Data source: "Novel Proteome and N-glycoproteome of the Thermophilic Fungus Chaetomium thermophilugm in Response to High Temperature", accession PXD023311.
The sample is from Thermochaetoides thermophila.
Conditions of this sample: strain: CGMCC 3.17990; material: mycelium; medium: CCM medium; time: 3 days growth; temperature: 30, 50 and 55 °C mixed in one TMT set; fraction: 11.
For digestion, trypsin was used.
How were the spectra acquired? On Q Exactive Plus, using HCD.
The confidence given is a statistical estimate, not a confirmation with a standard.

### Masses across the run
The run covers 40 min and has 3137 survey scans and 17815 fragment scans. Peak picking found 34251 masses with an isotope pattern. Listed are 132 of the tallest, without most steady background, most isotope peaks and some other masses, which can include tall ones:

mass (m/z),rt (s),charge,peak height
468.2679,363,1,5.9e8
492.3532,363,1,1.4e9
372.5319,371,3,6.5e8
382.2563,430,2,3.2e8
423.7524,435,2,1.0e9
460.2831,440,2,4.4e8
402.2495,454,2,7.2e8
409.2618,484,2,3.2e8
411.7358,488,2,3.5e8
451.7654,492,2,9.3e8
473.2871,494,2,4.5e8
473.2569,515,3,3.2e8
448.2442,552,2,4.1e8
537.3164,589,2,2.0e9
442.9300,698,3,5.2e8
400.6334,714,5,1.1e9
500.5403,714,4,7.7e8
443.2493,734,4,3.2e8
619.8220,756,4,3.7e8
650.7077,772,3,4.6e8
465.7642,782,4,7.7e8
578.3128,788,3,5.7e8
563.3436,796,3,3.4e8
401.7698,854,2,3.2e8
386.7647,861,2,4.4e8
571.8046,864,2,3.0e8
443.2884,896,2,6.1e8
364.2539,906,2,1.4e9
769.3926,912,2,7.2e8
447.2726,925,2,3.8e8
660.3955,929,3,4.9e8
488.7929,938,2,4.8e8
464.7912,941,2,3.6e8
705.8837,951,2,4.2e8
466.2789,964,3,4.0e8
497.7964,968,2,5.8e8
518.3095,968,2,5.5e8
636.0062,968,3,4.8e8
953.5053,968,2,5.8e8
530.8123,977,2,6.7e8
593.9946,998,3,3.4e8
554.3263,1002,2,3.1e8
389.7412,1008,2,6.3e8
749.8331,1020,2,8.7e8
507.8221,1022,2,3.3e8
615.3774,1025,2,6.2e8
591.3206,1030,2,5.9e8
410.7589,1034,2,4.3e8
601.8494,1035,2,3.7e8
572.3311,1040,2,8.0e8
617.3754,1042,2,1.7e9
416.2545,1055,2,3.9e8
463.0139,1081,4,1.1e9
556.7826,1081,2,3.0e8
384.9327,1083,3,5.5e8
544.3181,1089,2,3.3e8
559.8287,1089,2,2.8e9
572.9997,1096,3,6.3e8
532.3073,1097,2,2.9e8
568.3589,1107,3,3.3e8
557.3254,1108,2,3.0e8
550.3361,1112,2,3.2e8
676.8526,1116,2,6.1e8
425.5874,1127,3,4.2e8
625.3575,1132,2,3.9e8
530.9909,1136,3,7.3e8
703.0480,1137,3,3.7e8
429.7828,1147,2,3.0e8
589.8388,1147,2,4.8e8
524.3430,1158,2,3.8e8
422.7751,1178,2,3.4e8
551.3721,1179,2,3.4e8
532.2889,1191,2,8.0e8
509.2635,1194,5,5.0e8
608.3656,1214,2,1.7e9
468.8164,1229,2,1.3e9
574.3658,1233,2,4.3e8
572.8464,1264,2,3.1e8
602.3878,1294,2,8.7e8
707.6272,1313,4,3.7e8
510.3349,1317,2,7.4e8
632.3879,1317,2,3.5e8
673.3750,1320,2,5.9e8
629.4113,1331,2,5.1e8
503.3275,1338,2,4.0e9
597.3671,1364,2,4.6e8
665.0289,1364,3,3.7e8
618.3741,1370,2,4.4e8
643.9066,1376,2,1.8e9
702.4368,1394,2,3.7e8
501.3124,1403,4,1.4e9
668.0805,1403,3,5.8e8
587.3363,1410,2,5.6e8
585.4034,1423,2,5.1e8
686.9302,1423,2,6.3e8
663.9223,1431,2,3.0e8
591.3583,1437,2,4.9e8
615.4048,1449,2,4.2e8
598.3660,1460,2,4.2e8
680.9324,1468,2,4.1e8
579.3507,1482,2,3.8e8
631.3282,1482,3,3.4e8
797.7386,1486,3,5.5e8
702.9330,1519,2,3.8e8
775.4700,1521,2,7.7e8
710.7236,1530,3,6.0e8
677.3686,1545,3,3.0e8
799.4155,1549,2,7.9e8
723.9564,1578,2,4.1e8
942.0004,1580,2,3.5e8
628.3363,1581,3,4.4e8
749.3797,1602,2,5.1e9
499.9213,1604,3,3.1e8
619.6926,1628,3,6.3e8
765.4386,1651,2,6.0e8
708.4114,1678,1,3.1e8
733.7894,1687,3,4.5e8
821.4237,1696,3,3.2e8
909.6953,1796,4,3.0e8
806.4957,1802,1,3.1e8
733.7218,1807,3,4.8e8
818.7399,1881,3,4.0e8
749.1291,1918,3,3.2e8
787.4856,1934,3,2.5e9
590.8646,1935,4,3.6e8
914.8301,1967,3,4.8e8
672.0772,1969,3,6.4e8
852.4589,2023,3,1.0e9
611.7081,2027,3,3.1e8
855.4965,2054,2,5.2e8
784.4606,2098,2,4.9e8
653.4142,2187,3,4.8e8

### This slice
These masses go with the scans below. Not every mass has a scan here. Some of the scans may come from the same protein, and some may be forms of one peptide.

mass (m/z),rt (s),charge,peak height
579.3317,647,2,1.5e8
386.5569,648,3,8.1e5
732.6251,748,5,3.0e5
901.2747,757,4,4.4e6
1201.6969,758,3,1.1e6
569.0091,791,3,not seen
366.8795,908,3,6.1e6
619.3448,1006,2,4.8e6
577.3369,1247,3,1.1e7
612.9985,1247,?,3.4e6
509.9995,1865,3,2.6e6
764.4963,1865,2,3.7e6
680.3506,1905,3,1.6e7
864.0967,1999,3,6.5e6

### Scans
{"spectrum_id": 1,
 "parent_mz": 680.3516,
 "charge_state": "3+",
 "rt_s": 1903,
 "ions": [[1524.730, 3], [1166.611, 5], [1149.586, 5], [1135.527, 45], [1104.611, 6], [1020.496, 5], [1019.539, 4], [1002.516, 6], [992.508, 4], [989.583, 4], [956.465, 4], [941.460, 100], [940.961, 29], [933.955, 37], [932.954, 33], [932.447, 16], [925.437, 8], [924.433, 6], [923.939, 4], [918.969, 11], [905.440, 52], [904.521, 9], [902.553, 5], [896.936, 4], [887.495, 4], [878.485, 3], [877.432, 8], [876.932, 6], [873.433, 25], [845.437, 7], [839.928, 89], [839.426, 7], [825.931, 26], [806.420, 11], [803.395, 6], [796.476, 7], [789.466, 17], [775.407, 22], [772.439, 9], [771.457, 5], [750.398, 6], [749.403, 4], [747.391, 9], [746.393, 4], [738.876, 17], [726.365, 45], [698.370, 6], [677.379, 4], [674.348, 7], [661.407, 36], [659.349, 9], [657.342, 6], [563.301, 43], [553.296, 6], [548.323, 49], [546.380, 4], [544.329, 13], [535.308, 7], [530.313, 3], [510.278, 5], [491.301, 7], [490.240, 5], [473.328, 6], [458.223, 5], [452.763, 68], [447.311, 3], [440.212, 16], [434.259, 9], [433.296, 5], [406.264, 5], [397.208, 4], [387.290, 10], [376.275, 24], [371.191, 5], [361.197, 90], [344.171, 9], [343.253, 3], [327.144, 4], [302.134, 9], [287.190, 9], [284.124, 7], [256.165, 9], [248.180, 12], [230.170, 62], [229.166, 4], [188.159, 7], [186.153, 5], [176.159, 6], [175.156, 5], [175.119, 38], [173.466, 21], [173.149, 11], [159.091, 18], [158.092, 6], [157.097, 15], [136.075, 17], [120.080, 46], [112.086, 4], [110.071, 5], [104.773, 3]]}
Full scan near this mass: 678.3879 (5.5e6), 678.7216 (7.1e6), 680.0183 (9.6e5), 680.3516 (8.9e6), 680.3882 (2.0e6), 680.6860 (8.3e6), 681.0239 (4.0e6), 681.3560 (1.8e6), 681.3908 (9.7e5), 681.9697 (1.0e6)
Putative peptide: [TMT6plex]-GFEYFFDK[TMT6plex]E[Carbamidomethyl]WR
Probability correct: 0.90
Peaks accounted for:
immonium R-NH3	112.086
immonium F	120.080
immonium Y	136.075
y1-NH3	158.092
immonium W	159.091
y1	175.119
tag ion	230.170
b1	287.190
y2-NH3	344.171
y2	361.197
a2	406.264
b2	434.259
y4++	452.763
y5++	510.278
a3	535.308
int(K[TMT6plex]E[Carbamidomethyl])	544.329
b3	563.301
y7++	657.342
parent-H2O+++	674.348
a4	698.370
b4	726.365
y8++	738.876
y9++	803.395
int(FDK[TMT6plex]E[Carbamidomethyl])	806.420
b9++	839.928
a5	845.437
b5	873.433
y10++	876.932
y10++ isotope	877.432
y4-NH3	887.495
y4	904.521
a6	992.508
y5-NH3	1002.516
y5	1019.539
b6	1020.496
b7	1135.527
y6-NH3	1149.586
y6	1166.611

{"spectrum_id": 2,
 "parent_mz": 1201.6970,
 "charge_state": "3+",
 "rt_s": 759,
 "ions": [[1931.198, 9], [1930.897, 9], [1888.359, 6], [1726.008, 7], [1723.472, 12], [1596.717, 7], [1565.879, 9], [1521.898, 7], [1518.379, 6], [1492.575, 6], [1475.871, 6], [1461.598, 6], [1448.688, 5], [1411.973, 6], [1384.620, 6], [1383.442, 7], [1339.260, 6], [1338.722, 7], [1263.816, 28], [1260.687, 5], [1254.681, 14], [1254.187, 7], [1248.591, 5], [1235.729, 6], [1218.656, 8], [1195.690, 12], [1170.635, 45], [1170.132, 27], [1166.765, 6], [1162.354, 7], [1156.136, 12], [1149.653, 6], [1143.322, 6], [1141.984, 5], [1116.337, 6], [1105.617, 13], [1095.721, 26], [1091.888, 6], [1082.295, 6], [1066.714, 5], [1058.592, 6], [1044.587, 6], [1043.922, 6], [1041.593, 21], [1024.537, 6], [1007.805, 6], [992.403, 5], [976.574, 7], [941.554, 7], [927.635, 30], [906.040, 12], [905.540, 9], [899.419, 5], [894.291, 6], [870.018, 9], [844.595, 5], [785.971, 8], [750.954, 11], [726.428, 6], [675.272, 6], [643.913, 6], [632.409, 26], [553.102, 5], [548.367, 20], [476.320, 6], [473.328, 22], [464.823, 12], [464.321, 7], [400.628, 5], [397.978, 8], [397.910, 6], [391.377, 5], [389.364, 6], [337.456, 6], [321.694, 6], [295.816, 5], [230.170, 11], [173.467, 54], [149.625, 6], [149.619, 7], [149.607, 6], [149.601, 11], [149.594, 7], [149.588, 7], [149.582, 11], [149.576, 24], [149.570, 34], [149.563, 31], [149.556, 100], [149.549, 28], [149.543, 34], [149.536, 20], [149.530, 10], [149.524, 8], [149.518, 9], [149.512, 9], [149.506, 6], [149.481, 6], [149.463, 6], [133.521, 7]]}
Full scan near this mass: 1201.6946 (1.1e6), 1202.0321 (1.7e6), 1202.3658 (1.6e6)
Putative peptide: [TMT6plex]-EAPK[TMT6plex]K[TMT6plex]EEAPAAAAEEEPAPAPK[TMT6plex]PK[TMT6plex] at M+1
Probability correct: 0.90
Peaks accounted for:
tag ion	230.170
y4++	464.321
y4++ isotope	464.823
y2	473.328
y6++	548.367
y8++	632.409
b8++	785.971
b10++	870.018
b11++	905.540
b11++ isotope	906.040
y4	927.635
b13++	976.574
y6	1095.721
b15++	1105.617
y7	1166.765
b16++	1170.132
b16++ isotope	1170.635
parent-NH3+++	1195.690
b17++	1218.656
b18++	1254.187
b18++ isotope	1254.681
y8	1263.816
y10	1521.898

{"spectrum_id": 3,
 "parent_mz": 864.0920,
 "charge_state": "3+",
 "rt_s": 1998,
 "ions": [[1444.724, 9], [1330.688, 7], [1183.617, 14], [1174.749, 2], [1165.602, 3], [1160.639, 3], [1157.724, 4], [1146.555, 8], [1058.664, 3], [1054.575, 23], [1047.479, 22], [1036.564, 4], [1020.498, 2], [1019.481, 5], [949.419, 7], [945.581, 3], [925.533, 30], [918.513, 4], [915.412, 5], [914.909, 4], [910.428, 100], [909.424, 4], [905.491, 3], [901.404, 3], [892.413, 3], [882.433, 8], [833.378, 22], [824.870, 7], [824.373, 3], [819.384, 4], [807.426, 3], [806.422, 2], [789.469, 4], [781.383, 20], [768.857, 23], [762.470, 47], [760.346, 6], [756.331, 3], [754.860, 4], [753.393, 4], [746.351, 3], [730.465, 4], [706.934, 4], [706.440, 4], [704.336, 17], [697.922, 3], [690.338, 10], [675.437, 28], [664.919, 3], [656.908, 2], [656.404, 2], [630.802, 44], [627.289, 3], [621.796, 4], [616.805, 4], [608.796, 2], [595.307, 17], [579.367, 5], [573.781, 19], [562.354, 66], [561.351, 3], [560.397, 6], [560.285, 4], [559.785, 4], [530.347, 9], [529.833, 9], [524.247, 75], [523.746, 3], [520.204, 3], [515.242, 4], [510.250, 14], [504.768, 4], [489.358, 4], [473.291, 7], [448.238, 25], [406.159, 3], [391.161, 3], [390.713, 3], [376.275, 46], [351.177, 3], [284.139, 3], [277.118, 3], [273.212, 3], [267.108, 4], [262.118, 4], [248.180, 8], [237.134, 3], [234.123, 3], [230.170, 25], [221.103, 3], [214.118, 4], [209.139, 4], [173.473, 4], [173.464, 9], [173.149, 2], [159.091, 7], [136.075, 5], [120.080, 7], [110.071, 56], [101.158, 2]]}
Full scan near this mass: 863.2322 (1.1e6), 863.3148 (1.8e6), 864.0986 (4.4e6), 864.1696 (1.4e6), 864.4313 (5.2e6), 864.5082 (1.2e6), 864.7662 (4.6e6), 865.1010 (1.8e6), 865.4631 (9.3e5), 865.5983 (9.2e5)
Putative peptide: [TMT6plex]-W[Dioxidation]FWEHVNFEEYSLWK[TMT6plex]
Probability correct: 0.90
Peaks accounted for:
immonium H	110.071
immonium F	120.080
immonium Y	136.075
immonium W	159.091
int(HV-CO)	209.139
int(VN)	214.118
tag ion	230.170
int(NF-CO)	234.123
int(HV)	237.134
int(NF)	262.118
int(EH)	267.108
int(FE)	277.118
int(HVN)	351.177
y1	376.275
int(NFE)	391.161
int(FEE)	406.159
b1	448.238
b5-H2O++	515.242
int(NFEE)	520.204
b5++	524.247
y2	562.354
b6++	573.781
b2	595.307
b7-H2O++	621.796
b7++	630.802
y3	675.437
b8++	704.336
a3	753.393
b9-NH3++	760.346
y4	762.470
b9++	768.857
b3	781.383
b10-H2O++	824.373
b10-NH3++	824.870
b10++	833.378
a4	882.433
b4-H2O	892.413
b4	910.428
b11++	914.909
b11++ isotope	915.412
y5	925.533
b12-H2O++	949.419
y6-H2O	1036.564
b5	1047.479
y6	1054.575
b6	1146.555
y7-H2O	1165.602
y7	1183.617
y8	1330.688
y9	1444.724

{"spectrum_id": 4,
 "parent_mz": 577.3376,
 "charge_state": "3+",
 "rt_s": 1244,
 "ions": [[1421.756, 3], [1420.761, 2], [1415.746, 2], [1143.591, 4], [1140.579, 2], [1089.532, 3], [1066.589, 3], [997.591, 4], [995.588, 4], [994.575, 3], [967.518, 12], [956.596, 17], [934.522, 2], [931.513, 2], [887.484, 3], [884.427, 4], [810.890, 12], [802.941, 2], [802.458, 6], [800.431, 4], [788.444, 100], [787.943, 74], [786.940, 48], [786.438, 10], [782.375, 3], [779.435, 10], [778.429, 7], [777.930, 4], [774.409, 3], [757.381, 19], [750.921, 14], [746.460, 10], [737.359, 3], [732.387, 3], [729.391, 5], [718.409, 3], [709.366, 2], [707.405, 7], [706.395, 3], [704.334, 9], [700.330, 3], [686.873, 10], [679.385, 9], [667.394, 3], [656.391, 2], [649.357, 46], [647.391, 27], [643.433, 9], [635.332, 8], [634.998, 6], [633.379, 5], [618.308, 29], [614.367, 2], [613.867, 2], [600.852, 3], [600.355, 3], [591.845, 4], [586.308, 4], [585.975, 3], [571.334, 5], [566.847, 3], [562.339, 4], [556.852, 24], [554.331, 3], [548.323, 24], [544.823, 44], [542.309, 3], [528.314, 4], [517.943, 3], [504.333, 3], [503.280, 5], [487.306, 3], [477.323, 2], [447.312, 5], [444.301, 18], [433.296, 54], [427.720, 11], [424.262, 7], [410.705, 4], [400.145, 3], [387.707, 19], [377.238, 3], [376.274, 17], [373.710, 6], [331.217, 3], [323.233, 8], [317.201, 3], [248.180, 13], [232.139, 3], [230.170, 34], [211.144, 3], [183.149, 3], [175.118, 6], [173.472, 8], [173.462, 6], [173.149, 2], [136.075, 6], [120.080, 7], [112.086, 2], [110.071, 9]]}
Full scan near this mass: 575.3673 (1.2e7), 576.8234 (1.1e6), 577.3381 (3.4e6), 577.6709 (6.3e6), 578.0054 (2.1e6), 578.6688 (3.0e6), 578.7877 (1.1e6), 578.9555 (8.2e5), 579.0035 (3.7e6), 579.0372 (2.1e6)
Putative peptide: [TMT6plex]-SWDRPLVVDGK[TMT6plex]
Probability correct: 0.99
Peaks accounted for:
immonium R-NH3	112.086
tag ion	230.170
b1	317.201
y1	376.274
b4++	387.707
b5-NH3++	427.720
y2	433.296
b2	503.280
b7++	542.309
y3	548.323
y8++	556.852
parent-H2O+++	571.334
b8++	591.845
y9++	614.367
b3	618.308
y4	647.391
b9++	649.357
y10++	707.405
y5	746.460
b4-NH3	757.381
b4	774.409
y7	956.596
b6-NH3	967.518
b7-NH3	1066.589

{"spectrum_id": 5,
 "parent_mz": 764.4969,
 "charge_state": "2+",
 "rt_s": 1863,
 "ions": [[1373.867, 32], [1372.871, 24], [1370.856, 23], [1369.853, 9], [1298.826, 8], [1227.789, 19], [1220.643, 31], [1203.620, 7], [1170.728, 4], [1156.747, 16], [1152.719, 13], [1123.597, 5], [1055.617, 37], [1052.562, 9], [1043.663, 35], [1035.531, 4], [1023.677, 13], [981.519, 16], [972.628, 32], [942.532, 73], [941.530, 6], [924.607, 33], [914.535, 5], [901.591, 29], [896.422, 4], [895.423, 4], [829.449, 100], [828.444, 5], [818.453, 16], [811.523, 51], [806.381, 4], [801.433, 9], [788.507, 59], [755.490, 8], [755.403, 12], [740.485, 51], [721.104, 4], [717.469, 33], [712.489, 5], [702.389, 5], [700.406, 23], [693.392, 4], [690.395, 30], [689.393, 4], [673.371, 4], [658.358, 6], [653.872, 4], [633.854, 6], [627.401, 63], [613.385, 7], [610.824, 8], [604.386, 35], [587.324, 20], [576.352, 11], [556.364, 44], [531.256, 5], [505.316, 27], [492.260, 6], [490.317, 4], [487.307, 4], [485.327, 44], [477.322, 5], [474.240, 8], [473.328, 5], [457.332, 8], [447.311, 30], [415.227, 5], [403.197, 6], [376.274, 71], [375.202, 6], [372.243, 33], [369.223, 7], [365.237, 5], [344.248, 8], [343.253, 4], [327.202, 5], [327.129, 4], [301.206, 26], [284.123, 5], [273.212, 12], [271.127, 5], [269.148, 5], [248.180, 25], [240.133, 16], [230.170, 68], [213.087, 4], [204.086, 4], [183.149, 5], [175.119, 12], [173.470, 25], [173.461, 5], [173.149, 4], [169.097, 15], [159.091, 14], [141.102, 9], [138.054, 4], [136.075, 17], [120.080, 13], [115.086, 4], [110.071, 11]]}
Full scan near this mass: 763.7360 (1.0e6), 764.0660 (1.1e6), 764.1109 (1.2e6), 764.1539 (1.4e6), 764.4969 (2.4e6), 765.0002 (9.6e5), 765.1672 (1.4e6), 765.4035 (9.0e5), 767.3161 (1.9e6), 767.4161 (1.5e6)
Putative peptide: [TMT6plex]-AALAAIAIVEK[TMT6plex]
Probability correct: 0.99
Peaks accounted for:
tag ion	230.170
a1	273.212
b1	301.206
int(ALAA)	327.202
a2	344.248
b2	372.243
y1	376.274
a3	457.332
b3	485.327
y2-H2O	487.307
y2	505.316
b4	556.364
y3	604.386
b5	627.401
a6	712.489
y4	717.469
b6	740.485
parent-H2O++	755.490
y5	788.507
b7	811.523
y6	901.591
b8	924.607
y7	972.628
b9	1023.677
y8	1043.663
b10	1152.719
y9	1156.747
y10	1227.789

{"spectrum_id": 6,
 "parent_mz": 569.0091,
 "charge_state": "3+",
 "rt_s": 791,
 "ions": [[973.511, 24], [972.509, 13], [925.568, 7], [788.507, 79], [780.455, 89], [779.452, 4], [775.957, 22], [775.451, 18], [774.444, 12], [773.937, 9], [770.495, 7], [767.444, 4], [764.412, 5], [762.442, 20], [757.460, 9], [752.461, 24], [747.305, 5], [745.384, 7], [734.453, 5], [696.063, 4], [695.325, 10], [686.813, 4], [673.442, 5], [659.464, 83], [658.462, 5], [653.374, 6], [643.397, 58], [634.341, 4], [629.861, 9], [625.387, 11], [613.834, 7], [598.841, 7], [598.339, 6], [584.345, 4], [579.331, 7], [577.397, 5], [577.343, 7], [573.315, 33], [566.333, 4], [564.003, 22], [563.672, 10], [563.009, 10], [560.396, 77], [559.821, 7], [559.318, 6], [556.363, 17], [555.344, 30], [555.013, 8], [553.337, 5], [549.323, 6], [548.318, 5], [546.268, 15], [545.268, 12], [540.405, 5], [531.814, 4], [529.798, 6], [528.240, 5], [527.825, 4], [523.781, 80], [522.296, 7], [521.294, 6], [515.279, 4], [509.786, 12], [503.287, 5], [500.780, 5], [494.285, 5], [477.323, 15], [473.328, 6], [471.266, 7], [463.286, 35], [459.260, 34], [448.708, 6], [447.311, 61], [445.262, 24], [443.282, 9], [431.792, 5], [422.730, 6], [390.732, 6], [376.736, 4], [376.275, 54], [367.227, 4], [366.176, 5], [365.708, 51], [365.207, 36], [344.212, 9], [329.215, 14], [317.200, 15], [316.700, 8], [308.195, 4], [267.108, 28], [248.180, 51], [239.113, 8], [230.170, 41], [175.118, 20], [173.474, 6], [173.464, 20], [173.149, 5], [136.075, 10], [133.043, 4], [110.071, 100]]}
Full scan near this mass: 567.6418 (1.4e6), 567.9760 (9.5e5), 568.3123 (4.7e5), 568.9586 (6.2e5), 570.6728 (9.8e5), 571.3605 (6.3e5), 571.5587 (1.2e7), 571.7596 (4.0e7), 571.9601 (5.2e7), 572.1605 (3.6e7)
Putative peptide: [TMT6plex]-NVLSHHEVLAK[TMT6plex]
Probability correct: 0.99
Peaks accounted for:
immonium H	110.071
tag ion	230.170
int(HE-CO)	239.113
int(HE)	267.108
b1	344.212
int(HEV)	366.176
y1	376.275
b5++	390.732
b2	443.282
y2	447.311
b6++	459.260
y6++	463.286
b7++	523.781
y7++	531.814
b3	556.363
y3	560.396
parent-H2O+++	563.009
b8++	573.315
b4-H2O	625.387
b9++	629.861
b4	643.397
y4	659.464
a5	752.461
b5-H2O	762.442
y5-H2O	770.495
b5	780.455
y5	788.507
y6	925.568

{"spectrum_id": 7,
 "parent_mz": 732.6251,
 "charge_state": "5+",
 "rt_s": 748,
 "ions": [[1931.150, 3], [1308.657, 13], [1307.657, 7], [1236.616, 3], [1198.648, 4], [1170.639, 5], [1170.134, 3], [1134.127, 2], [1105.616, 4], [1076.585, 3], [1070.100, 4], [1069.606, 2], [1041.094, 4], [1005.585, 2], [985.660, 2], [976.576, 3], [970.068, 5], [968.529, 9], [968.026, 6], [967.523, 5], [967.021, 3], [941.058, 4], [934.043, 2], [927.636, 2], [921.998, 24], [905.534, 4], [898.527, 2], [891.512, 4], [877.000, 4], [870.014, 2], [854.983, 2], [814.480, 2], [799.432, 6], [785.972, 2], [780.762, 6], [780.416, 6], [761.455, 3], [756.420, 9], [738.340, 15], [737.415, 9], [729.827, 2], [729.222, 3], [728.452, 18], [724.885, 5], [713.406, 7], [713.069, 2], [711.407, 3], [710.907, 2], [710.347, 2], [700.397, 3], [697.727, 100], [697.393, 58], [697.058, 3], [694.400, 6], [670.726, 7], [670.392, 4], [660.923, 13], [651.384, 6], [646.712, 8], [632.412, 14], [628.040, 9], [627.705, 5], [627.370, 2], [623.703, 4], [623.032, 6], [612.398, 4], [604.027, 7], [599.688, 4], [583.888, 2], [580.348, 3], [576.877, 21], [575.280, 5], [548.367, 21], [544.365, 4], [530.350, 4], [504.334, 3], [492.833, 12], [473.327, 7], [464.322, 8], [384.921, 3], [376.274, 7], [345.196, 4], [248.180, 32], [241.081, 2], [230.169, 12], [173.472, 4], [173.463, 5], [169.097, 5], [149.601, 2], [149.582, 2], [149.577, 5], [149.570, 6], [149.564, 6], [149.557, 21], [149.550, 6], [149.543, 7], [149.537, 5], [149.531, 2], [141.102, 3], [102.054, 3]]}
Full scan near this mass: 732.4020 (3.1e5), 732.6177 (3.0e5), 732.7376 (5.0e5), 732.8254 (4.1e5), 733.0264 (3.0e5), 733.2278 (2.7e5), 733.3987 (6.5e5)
Putative peptide: [TMT6plex]-EAPK[TMT6plex]K[TMT6plex]EEAPAAAAE[Carbamidomethyl]EEPAPAPK[TMT6plex]PK[TMT6plex]
Probability correct: 0.35
Runners-up: [TMT6plex]-EAPK[TMT6plex]K[TMT6plex]EEAPAAAAEEE[Carbamidomethyl]PAPAPK[TMT6plex]PK[TMT6plex] 0.20; [TMT6plex]-EAPK[TMT6plex]K[TMT6plex]EEAPAAAAEE[Carbamidomethyl]EPAPAPK[TMT6plex]PK[TMT6plex] 0.15
These differ only in where the modification sits.
Peaks accounted for (first sequence):
immonium E	102.054
tag ion	230.169
y1	376.274
y4++	464.322
y2	473.327
y6++	548.367
b10+++	580.348
y7++	583.888
b11+++	604.027
y21^5	627.370
b12+++	627.705
b12+++ isotope	628.040
y8++	632.412
b13+++	651.384
y16+++	697.058
b14+++	713.406
parent-NH3^5	729.222
b15+++	756.420
y10++	761.455
b8++	785.972
b16+++	799.432
b10++	870.014
b11++	905.534
y4	927.636
b12++	941.058
b13++	976.576
b14++	1069.606
b14++ isotope	1070.100
b15++	1134.127
b16++	1198.648

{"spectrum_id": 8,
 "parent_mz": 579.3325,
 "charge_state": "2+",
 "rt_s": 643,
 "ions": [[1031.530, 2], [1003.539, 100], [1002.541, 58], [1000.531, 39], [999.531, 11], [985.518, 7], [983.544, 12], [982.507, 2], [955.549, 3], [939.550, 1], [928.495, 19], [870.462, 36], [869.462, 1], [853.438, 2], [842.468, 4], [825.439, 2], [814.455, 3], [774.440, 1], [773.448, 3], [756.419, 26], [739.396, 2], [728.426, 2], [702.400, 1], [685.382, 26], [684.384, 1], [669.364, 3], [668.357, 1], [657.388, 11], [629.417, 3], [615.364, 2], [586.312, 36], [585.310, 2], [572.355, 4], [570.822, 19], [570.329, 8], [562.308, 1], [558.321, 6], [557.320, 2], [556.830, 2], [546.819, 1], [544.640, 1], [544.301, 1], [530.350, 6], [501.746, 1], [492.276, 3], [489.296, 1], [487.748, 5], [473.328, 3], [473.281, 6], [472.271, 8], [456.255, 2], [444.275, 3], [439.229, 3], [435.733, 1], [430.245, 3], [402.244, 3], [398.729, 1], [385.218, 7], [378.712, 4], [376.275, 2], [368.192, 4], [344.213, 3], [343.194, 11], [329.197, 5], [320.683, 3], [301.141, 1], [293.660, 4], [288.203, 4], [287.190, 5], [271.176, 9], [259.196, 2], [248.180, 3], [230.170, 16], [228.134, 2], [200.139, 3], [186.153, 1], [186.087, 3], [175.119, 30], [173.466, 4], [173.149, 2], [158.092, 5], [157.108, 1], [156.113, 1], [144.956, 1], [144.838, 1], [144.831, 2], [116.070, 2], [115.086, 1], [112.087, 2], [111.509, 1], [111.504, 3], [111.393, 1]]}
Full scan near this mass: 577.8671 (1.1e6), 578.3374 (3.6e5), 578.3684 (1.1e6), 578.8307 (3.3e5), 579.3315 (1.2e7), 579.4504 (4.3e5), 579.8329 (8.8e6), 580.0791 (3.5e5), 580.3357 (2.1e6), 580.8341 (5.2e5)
Putative peptide: [TMT6plex]-GGQNVANLR
Probability correct: 0.99
Peaks accounted for:
immonium R-NH3	112.087
y1-H2O	157.108
y1-NH3	158.092
y1	175.119
tag ion	230.170
a1	259.196
y2-NH3	271.176
b1	287.190
y2	288.203
b2	344.213
y3-NH3	385.218
y3	402.244
a3	444.275
y4-NH3	456.255
b3	472.271
y4	473.281
a4	558.321
parent-H2O++	570.329
parent-NH3++	570.822
y5	572.355
b4	586.312
a5	657.388
b5-NH3	668.357
y6-NH3	669.364
b5	685.382
a6	728.426
b6-NH3	739.396
b6	756.419
y7	814.455
a7	842.468
b7-NH3	853.438
b7	870.462
a8	955.549
b8	983.544

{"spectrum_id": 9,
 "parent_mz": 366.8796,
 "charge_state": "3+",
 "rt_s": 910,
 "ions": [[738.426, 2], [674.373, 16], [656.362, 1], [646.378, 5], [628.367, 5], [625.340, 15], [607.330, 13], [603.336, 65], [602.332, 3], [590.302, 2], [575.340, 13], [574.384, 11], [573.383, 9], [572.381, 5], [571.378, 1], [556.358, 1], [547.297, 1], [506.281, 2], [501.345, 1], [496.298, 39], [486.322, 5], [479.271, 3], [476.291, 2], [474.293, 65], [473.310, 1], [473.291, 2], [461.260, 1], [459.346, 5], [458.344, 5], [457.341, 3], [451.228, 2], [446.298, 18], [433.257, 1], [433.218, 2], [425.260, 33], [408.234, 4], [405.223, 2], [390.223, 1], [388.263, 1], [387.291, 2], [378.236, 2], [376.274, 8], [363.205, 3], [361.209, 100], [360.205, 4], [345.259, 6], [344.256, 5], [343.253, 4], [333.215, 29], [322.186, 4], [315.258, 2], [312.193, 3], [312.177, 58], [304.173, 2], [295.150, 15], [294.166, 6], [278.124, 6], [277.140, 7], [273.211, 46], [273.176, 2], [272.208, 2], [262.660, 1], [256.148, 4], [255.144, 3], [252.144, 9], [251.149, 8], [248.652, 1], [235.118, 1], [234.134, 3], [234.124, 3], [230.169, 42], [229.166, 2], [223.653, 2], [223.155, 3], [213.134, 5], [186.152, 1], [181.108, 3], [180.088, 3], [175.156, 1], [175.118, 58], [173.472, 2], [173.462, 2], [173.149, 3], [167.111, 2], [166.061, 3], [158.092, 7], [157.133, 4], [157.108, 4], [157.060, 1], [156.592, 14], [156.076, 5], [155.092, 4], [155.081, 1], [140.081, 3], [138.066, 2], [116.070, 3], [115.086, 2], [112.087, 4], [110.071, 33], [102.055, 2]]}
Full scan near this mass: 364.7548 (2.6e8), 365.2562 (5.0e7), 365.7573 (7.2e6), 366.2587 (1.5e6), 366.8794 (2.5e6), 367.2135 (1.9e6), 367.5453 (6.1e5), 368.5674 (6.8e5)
Putative peptide: [TMT6plex]-MIEALHR
Probability correct: 0.99
Peaks accounted for:
immonium E	102.055
immonium H	110.071
immonium R-NH3	112.087
y2++	156.592
y1-H2O	157.108
y1-NH3	158.092
y1	175.118
y3++	213.134
int(LH-CO)	223.155
tag ion	230.169
y4++	248.652
int(LH)	251.149
y2-H2O	294.166
y2-NH3	295.150
y2	312.177
int(ALH)	322.186
a1	333.215
b1	361.209
y3-NH3	408.234
y3	425.260
a2	446.298
int(EALH)	451.228
b2	474.293
y4-NH3	479.271
y4	496.298
a3	575.340
b3	603.336
y5-H2O	607.330
y5	625.340
a4	646.378
b4-H2O	656.362
b4	674.373
y6	738.426

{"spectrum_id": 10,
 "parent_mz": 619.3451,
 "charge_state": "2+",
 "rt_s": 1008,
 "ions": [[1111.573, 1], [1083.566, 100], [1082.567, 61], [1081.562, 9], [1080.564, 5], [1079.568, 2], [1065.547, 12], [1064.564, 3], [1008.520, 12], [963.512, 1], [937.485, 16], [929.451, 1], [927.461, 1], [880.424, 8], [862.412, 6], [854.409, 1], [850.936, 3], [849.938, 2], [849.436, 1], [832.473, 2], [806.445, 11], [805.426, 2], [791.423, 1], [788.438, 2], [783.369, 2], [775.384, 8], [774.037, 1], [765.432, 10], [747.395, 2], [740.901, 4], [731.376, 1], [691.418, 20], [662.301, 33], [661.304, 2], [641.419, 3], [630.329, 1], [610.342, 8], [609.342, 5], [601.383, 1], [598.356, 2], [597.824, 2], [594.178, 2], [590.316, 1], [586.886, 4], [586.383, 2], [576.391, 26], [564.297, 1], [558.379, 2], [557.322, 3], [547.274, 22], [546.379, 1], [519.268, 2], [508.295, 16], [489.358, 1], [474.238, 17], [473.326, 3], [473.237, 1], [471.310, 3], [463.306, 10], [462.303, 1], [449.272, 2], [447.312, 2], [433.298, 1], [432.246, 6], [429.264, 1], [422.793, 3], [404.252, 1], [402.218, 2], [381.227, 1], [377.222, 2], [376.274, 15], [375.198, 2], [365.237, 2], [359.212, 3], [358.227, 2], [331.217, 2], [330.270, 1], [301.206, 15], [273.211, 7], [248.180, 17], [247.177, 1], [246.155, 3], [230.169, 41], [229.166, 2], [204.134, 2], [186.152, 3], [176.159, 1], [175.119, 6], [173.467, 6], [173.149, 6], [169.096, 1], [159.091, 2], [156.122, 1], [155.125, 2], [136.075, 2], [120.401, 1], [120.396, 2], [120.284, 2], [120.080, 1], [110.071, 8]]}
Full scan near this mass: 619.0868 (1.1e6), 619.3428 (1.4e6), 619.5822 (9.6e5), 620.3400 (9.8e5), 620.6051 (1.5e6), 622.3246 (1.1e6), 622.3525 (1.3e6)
Putative peptide: [TMT6plex]-AMDDLSK[TMT6plex]
Probability correct: 0.99
Peaks accounted for:
tag ion	230.169
a1	273.211
b1	301.206
y1	376.274
a2	404.252
b2	432.246
y2	463.306
b3	547.274
y3-H2O	558.379
y3	576.391
parent-H2O++	610.342
b4	662.301
y4	691.418
b5	775.384
y5-H2O	788.438
y5	806.445
b6	862.412
y6	937.485

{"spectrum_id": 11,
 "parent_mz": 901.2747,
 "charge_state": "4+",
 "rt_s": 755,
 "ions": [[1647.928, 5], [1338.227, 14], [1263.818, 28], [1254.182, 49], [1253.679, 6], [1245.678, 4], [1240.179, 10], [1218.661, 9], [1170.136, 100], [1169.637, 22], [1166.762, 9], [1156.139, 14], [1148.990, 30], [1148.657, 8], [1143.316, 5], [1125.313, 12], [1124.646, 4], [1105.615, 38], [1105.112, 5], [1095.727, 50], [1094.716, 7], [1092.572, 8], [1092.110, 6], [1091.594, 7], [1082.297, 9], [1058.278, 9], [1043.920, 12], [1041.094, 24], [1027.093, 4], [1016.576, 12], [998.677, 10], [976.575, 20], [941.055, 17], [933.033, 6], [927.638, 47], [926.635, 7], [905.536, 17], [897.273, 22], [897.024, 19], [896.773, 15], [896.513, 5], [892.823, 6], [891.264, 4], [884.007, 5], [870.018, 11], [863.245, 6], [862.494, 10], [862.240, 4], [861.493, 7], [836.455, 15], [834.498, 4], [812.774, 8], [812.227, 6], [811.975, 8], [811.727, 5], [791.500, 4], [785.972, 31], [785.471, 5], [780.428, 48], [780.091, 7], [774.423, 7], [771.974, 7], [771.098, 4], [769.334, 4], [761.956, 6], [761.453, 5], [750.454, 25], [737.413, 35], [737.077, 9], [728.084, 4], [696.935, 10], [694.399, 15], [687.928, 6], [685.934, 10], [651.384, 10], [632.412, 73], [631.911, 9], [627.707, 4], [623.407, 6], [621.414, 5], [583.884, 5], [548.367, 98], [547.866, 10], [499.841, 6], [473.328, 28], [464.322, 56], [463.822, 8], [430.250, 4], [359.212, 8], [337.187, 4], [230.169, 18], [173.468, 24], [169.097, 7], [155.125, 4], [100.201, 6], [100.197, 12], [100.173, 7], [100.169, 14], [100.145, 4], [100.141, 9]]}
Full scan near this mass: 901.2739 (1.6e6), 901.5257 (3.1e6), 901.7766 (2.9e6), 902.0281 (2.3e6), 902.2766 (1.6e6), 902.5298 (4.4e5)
Putative peptide: [TMT6plex]-EAPK[TMT6plex]K[TMT6plex]EEAPAAAAEEEPAPAPK[TMT6plex]PK[TMT6plex]
Probability correct: 0.99
Peaks accounted for:
int(AP)	169.097
tag ion	230.169
int(PAPA)	337.187
b1	359.212
b2	430.250
y4++	464.322
y2	473.328
y5++	499.841
y6++	548.367
y7++	583.884
b5++	621.414
int(PAPK[TMT6plex])	623.407
b12+++	627.707
y8++	632.412
b13+++	651.384
b6++	685.934
y9-H2O++	687.928
b14+++	694.399
y9++	696.935
b15+++	737.413
b7++	750.454
y10++	761.453
y10++ isotope	761.956
b16+++	780.428
b8++	785.972
int(PAPAPK[TMT6plex])	791.500
y23++++	811.727
y23++++ isotope	811.975
y23++++ 2nd isotope	812.227
b17+++	812.774
b9++	834.498
b18+++	836.455
y12++	861.493
b10++	870.018
parent-H2O++++	896.773
parent-H2O++++ isotope	897.024
parent-H2O++++ 2nd isotope	897.273
b11++	905.536
y4	927.638
b12++	941.055
b13++	976.575
y5	998.677
y16++	1016.576
b14++	1041.094
b22+++	1043.920
y22+++	1058.278
y6	1095.727
b15++	1105.615
y7	1166.762
b16++	1170.136
b17++	1218.661
b18-NH3++	1245.678
b18++	1254.182
y8	1263.818
b20++	1338.227

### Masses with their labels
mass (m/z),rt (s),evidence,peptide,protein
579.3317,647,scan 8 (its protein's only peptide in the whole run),[TMT6plex]-GGQNVANLR,K Homology domain-containing protein (G0S5Z9) (rests on one peptide)
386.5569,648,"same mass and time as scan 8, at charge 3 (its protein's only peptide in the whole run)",[TMT6plex]-GGQNVANLR,K Homology domain-containing protein (G0S5Z9) (rests on one peptide)
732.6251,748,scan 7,[TMT6plex]-EAPK[TMT6plex]K[TMT6plex]EEAPAAAAE[Carbamidomethyl]EEPAPAPK[TMT6plex]PK[TMT6plex] (only a guess),"Elongation factor 1-gamma-like protein (G0SGX0), if the peptide is right"
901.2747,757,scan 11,[TMT6plex]-EAPK[TMT6plex]K[TMT6plex]EEAPAAAAEEEPAPAPK[TMT6plex]PK[TMT6plex],Elongation factor 1-gamma-like protein (G0SGX0)
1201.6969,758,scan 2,[TMT6plex]-EAPK[TMT6plex]K[TMT6plex]EEAPAAAAEEEPAPAPK[TMT6plex]PK[TMT6plex] at M+1,Elongation factor 1-gamma-like protein (G0SGX0)
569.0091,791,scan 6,[TMT6plex]-NVLSHHEVLAK[TMT6plex],serine--tRNA ligase (G0S7G2)
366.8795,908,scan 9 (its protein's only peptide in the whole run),[TMT6plex]-MIEALHR,P-type Na(+) transporter (G0SBC9) (rests on one peptide)
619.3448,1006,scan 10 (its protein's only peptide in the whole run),[TMT6plex]-AMDDLSK[TMT6plex],Putative GTPase activating protein (G0SBT4) (rests on one peptide)
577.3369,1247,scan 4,[TMT6plex]-SWDRPLVVDGK[TMT6plex],Elongation factor 1-gamma-like protein (G0SGX0)
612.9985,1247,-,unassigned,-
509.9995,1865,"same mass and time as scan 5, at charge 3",[TMT6plex]-AALAAIAIVEK[TMT6plex],Elongation factor 1-gamma-like protein (G0SGX0)
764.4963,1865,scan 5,[TMT6plex]-AALAAIAIVEK[TMT6plex],Elongation factor 1-gamma-like protein (G0SGX0)
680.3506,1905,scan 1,[TMT6plex]-GFEYFFDK[TMT6plex]E[Carbamidomethyl]WR,Elongation factor 1-gamma-like protein (G0SGX0)
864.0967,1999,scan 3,[TMT6plex]-W[Dioxidation]FWEHVNFEEYSLWK[TMT6plex],Elongation factor 1-gamma-like protein (G0SGX0)

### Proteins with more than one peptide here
- Scans 1, 2, 3, 4, 5 and 11: 5 peptides of Elongation factor 1-gamma-like protein (CTHT_0067860, G0SGX0, Chaetomium thermophilum). These scans cover residues 132-142, 169-179, 231-254, 285-299 and 392-402 of its 413 residues. Scan 7 may belong here too.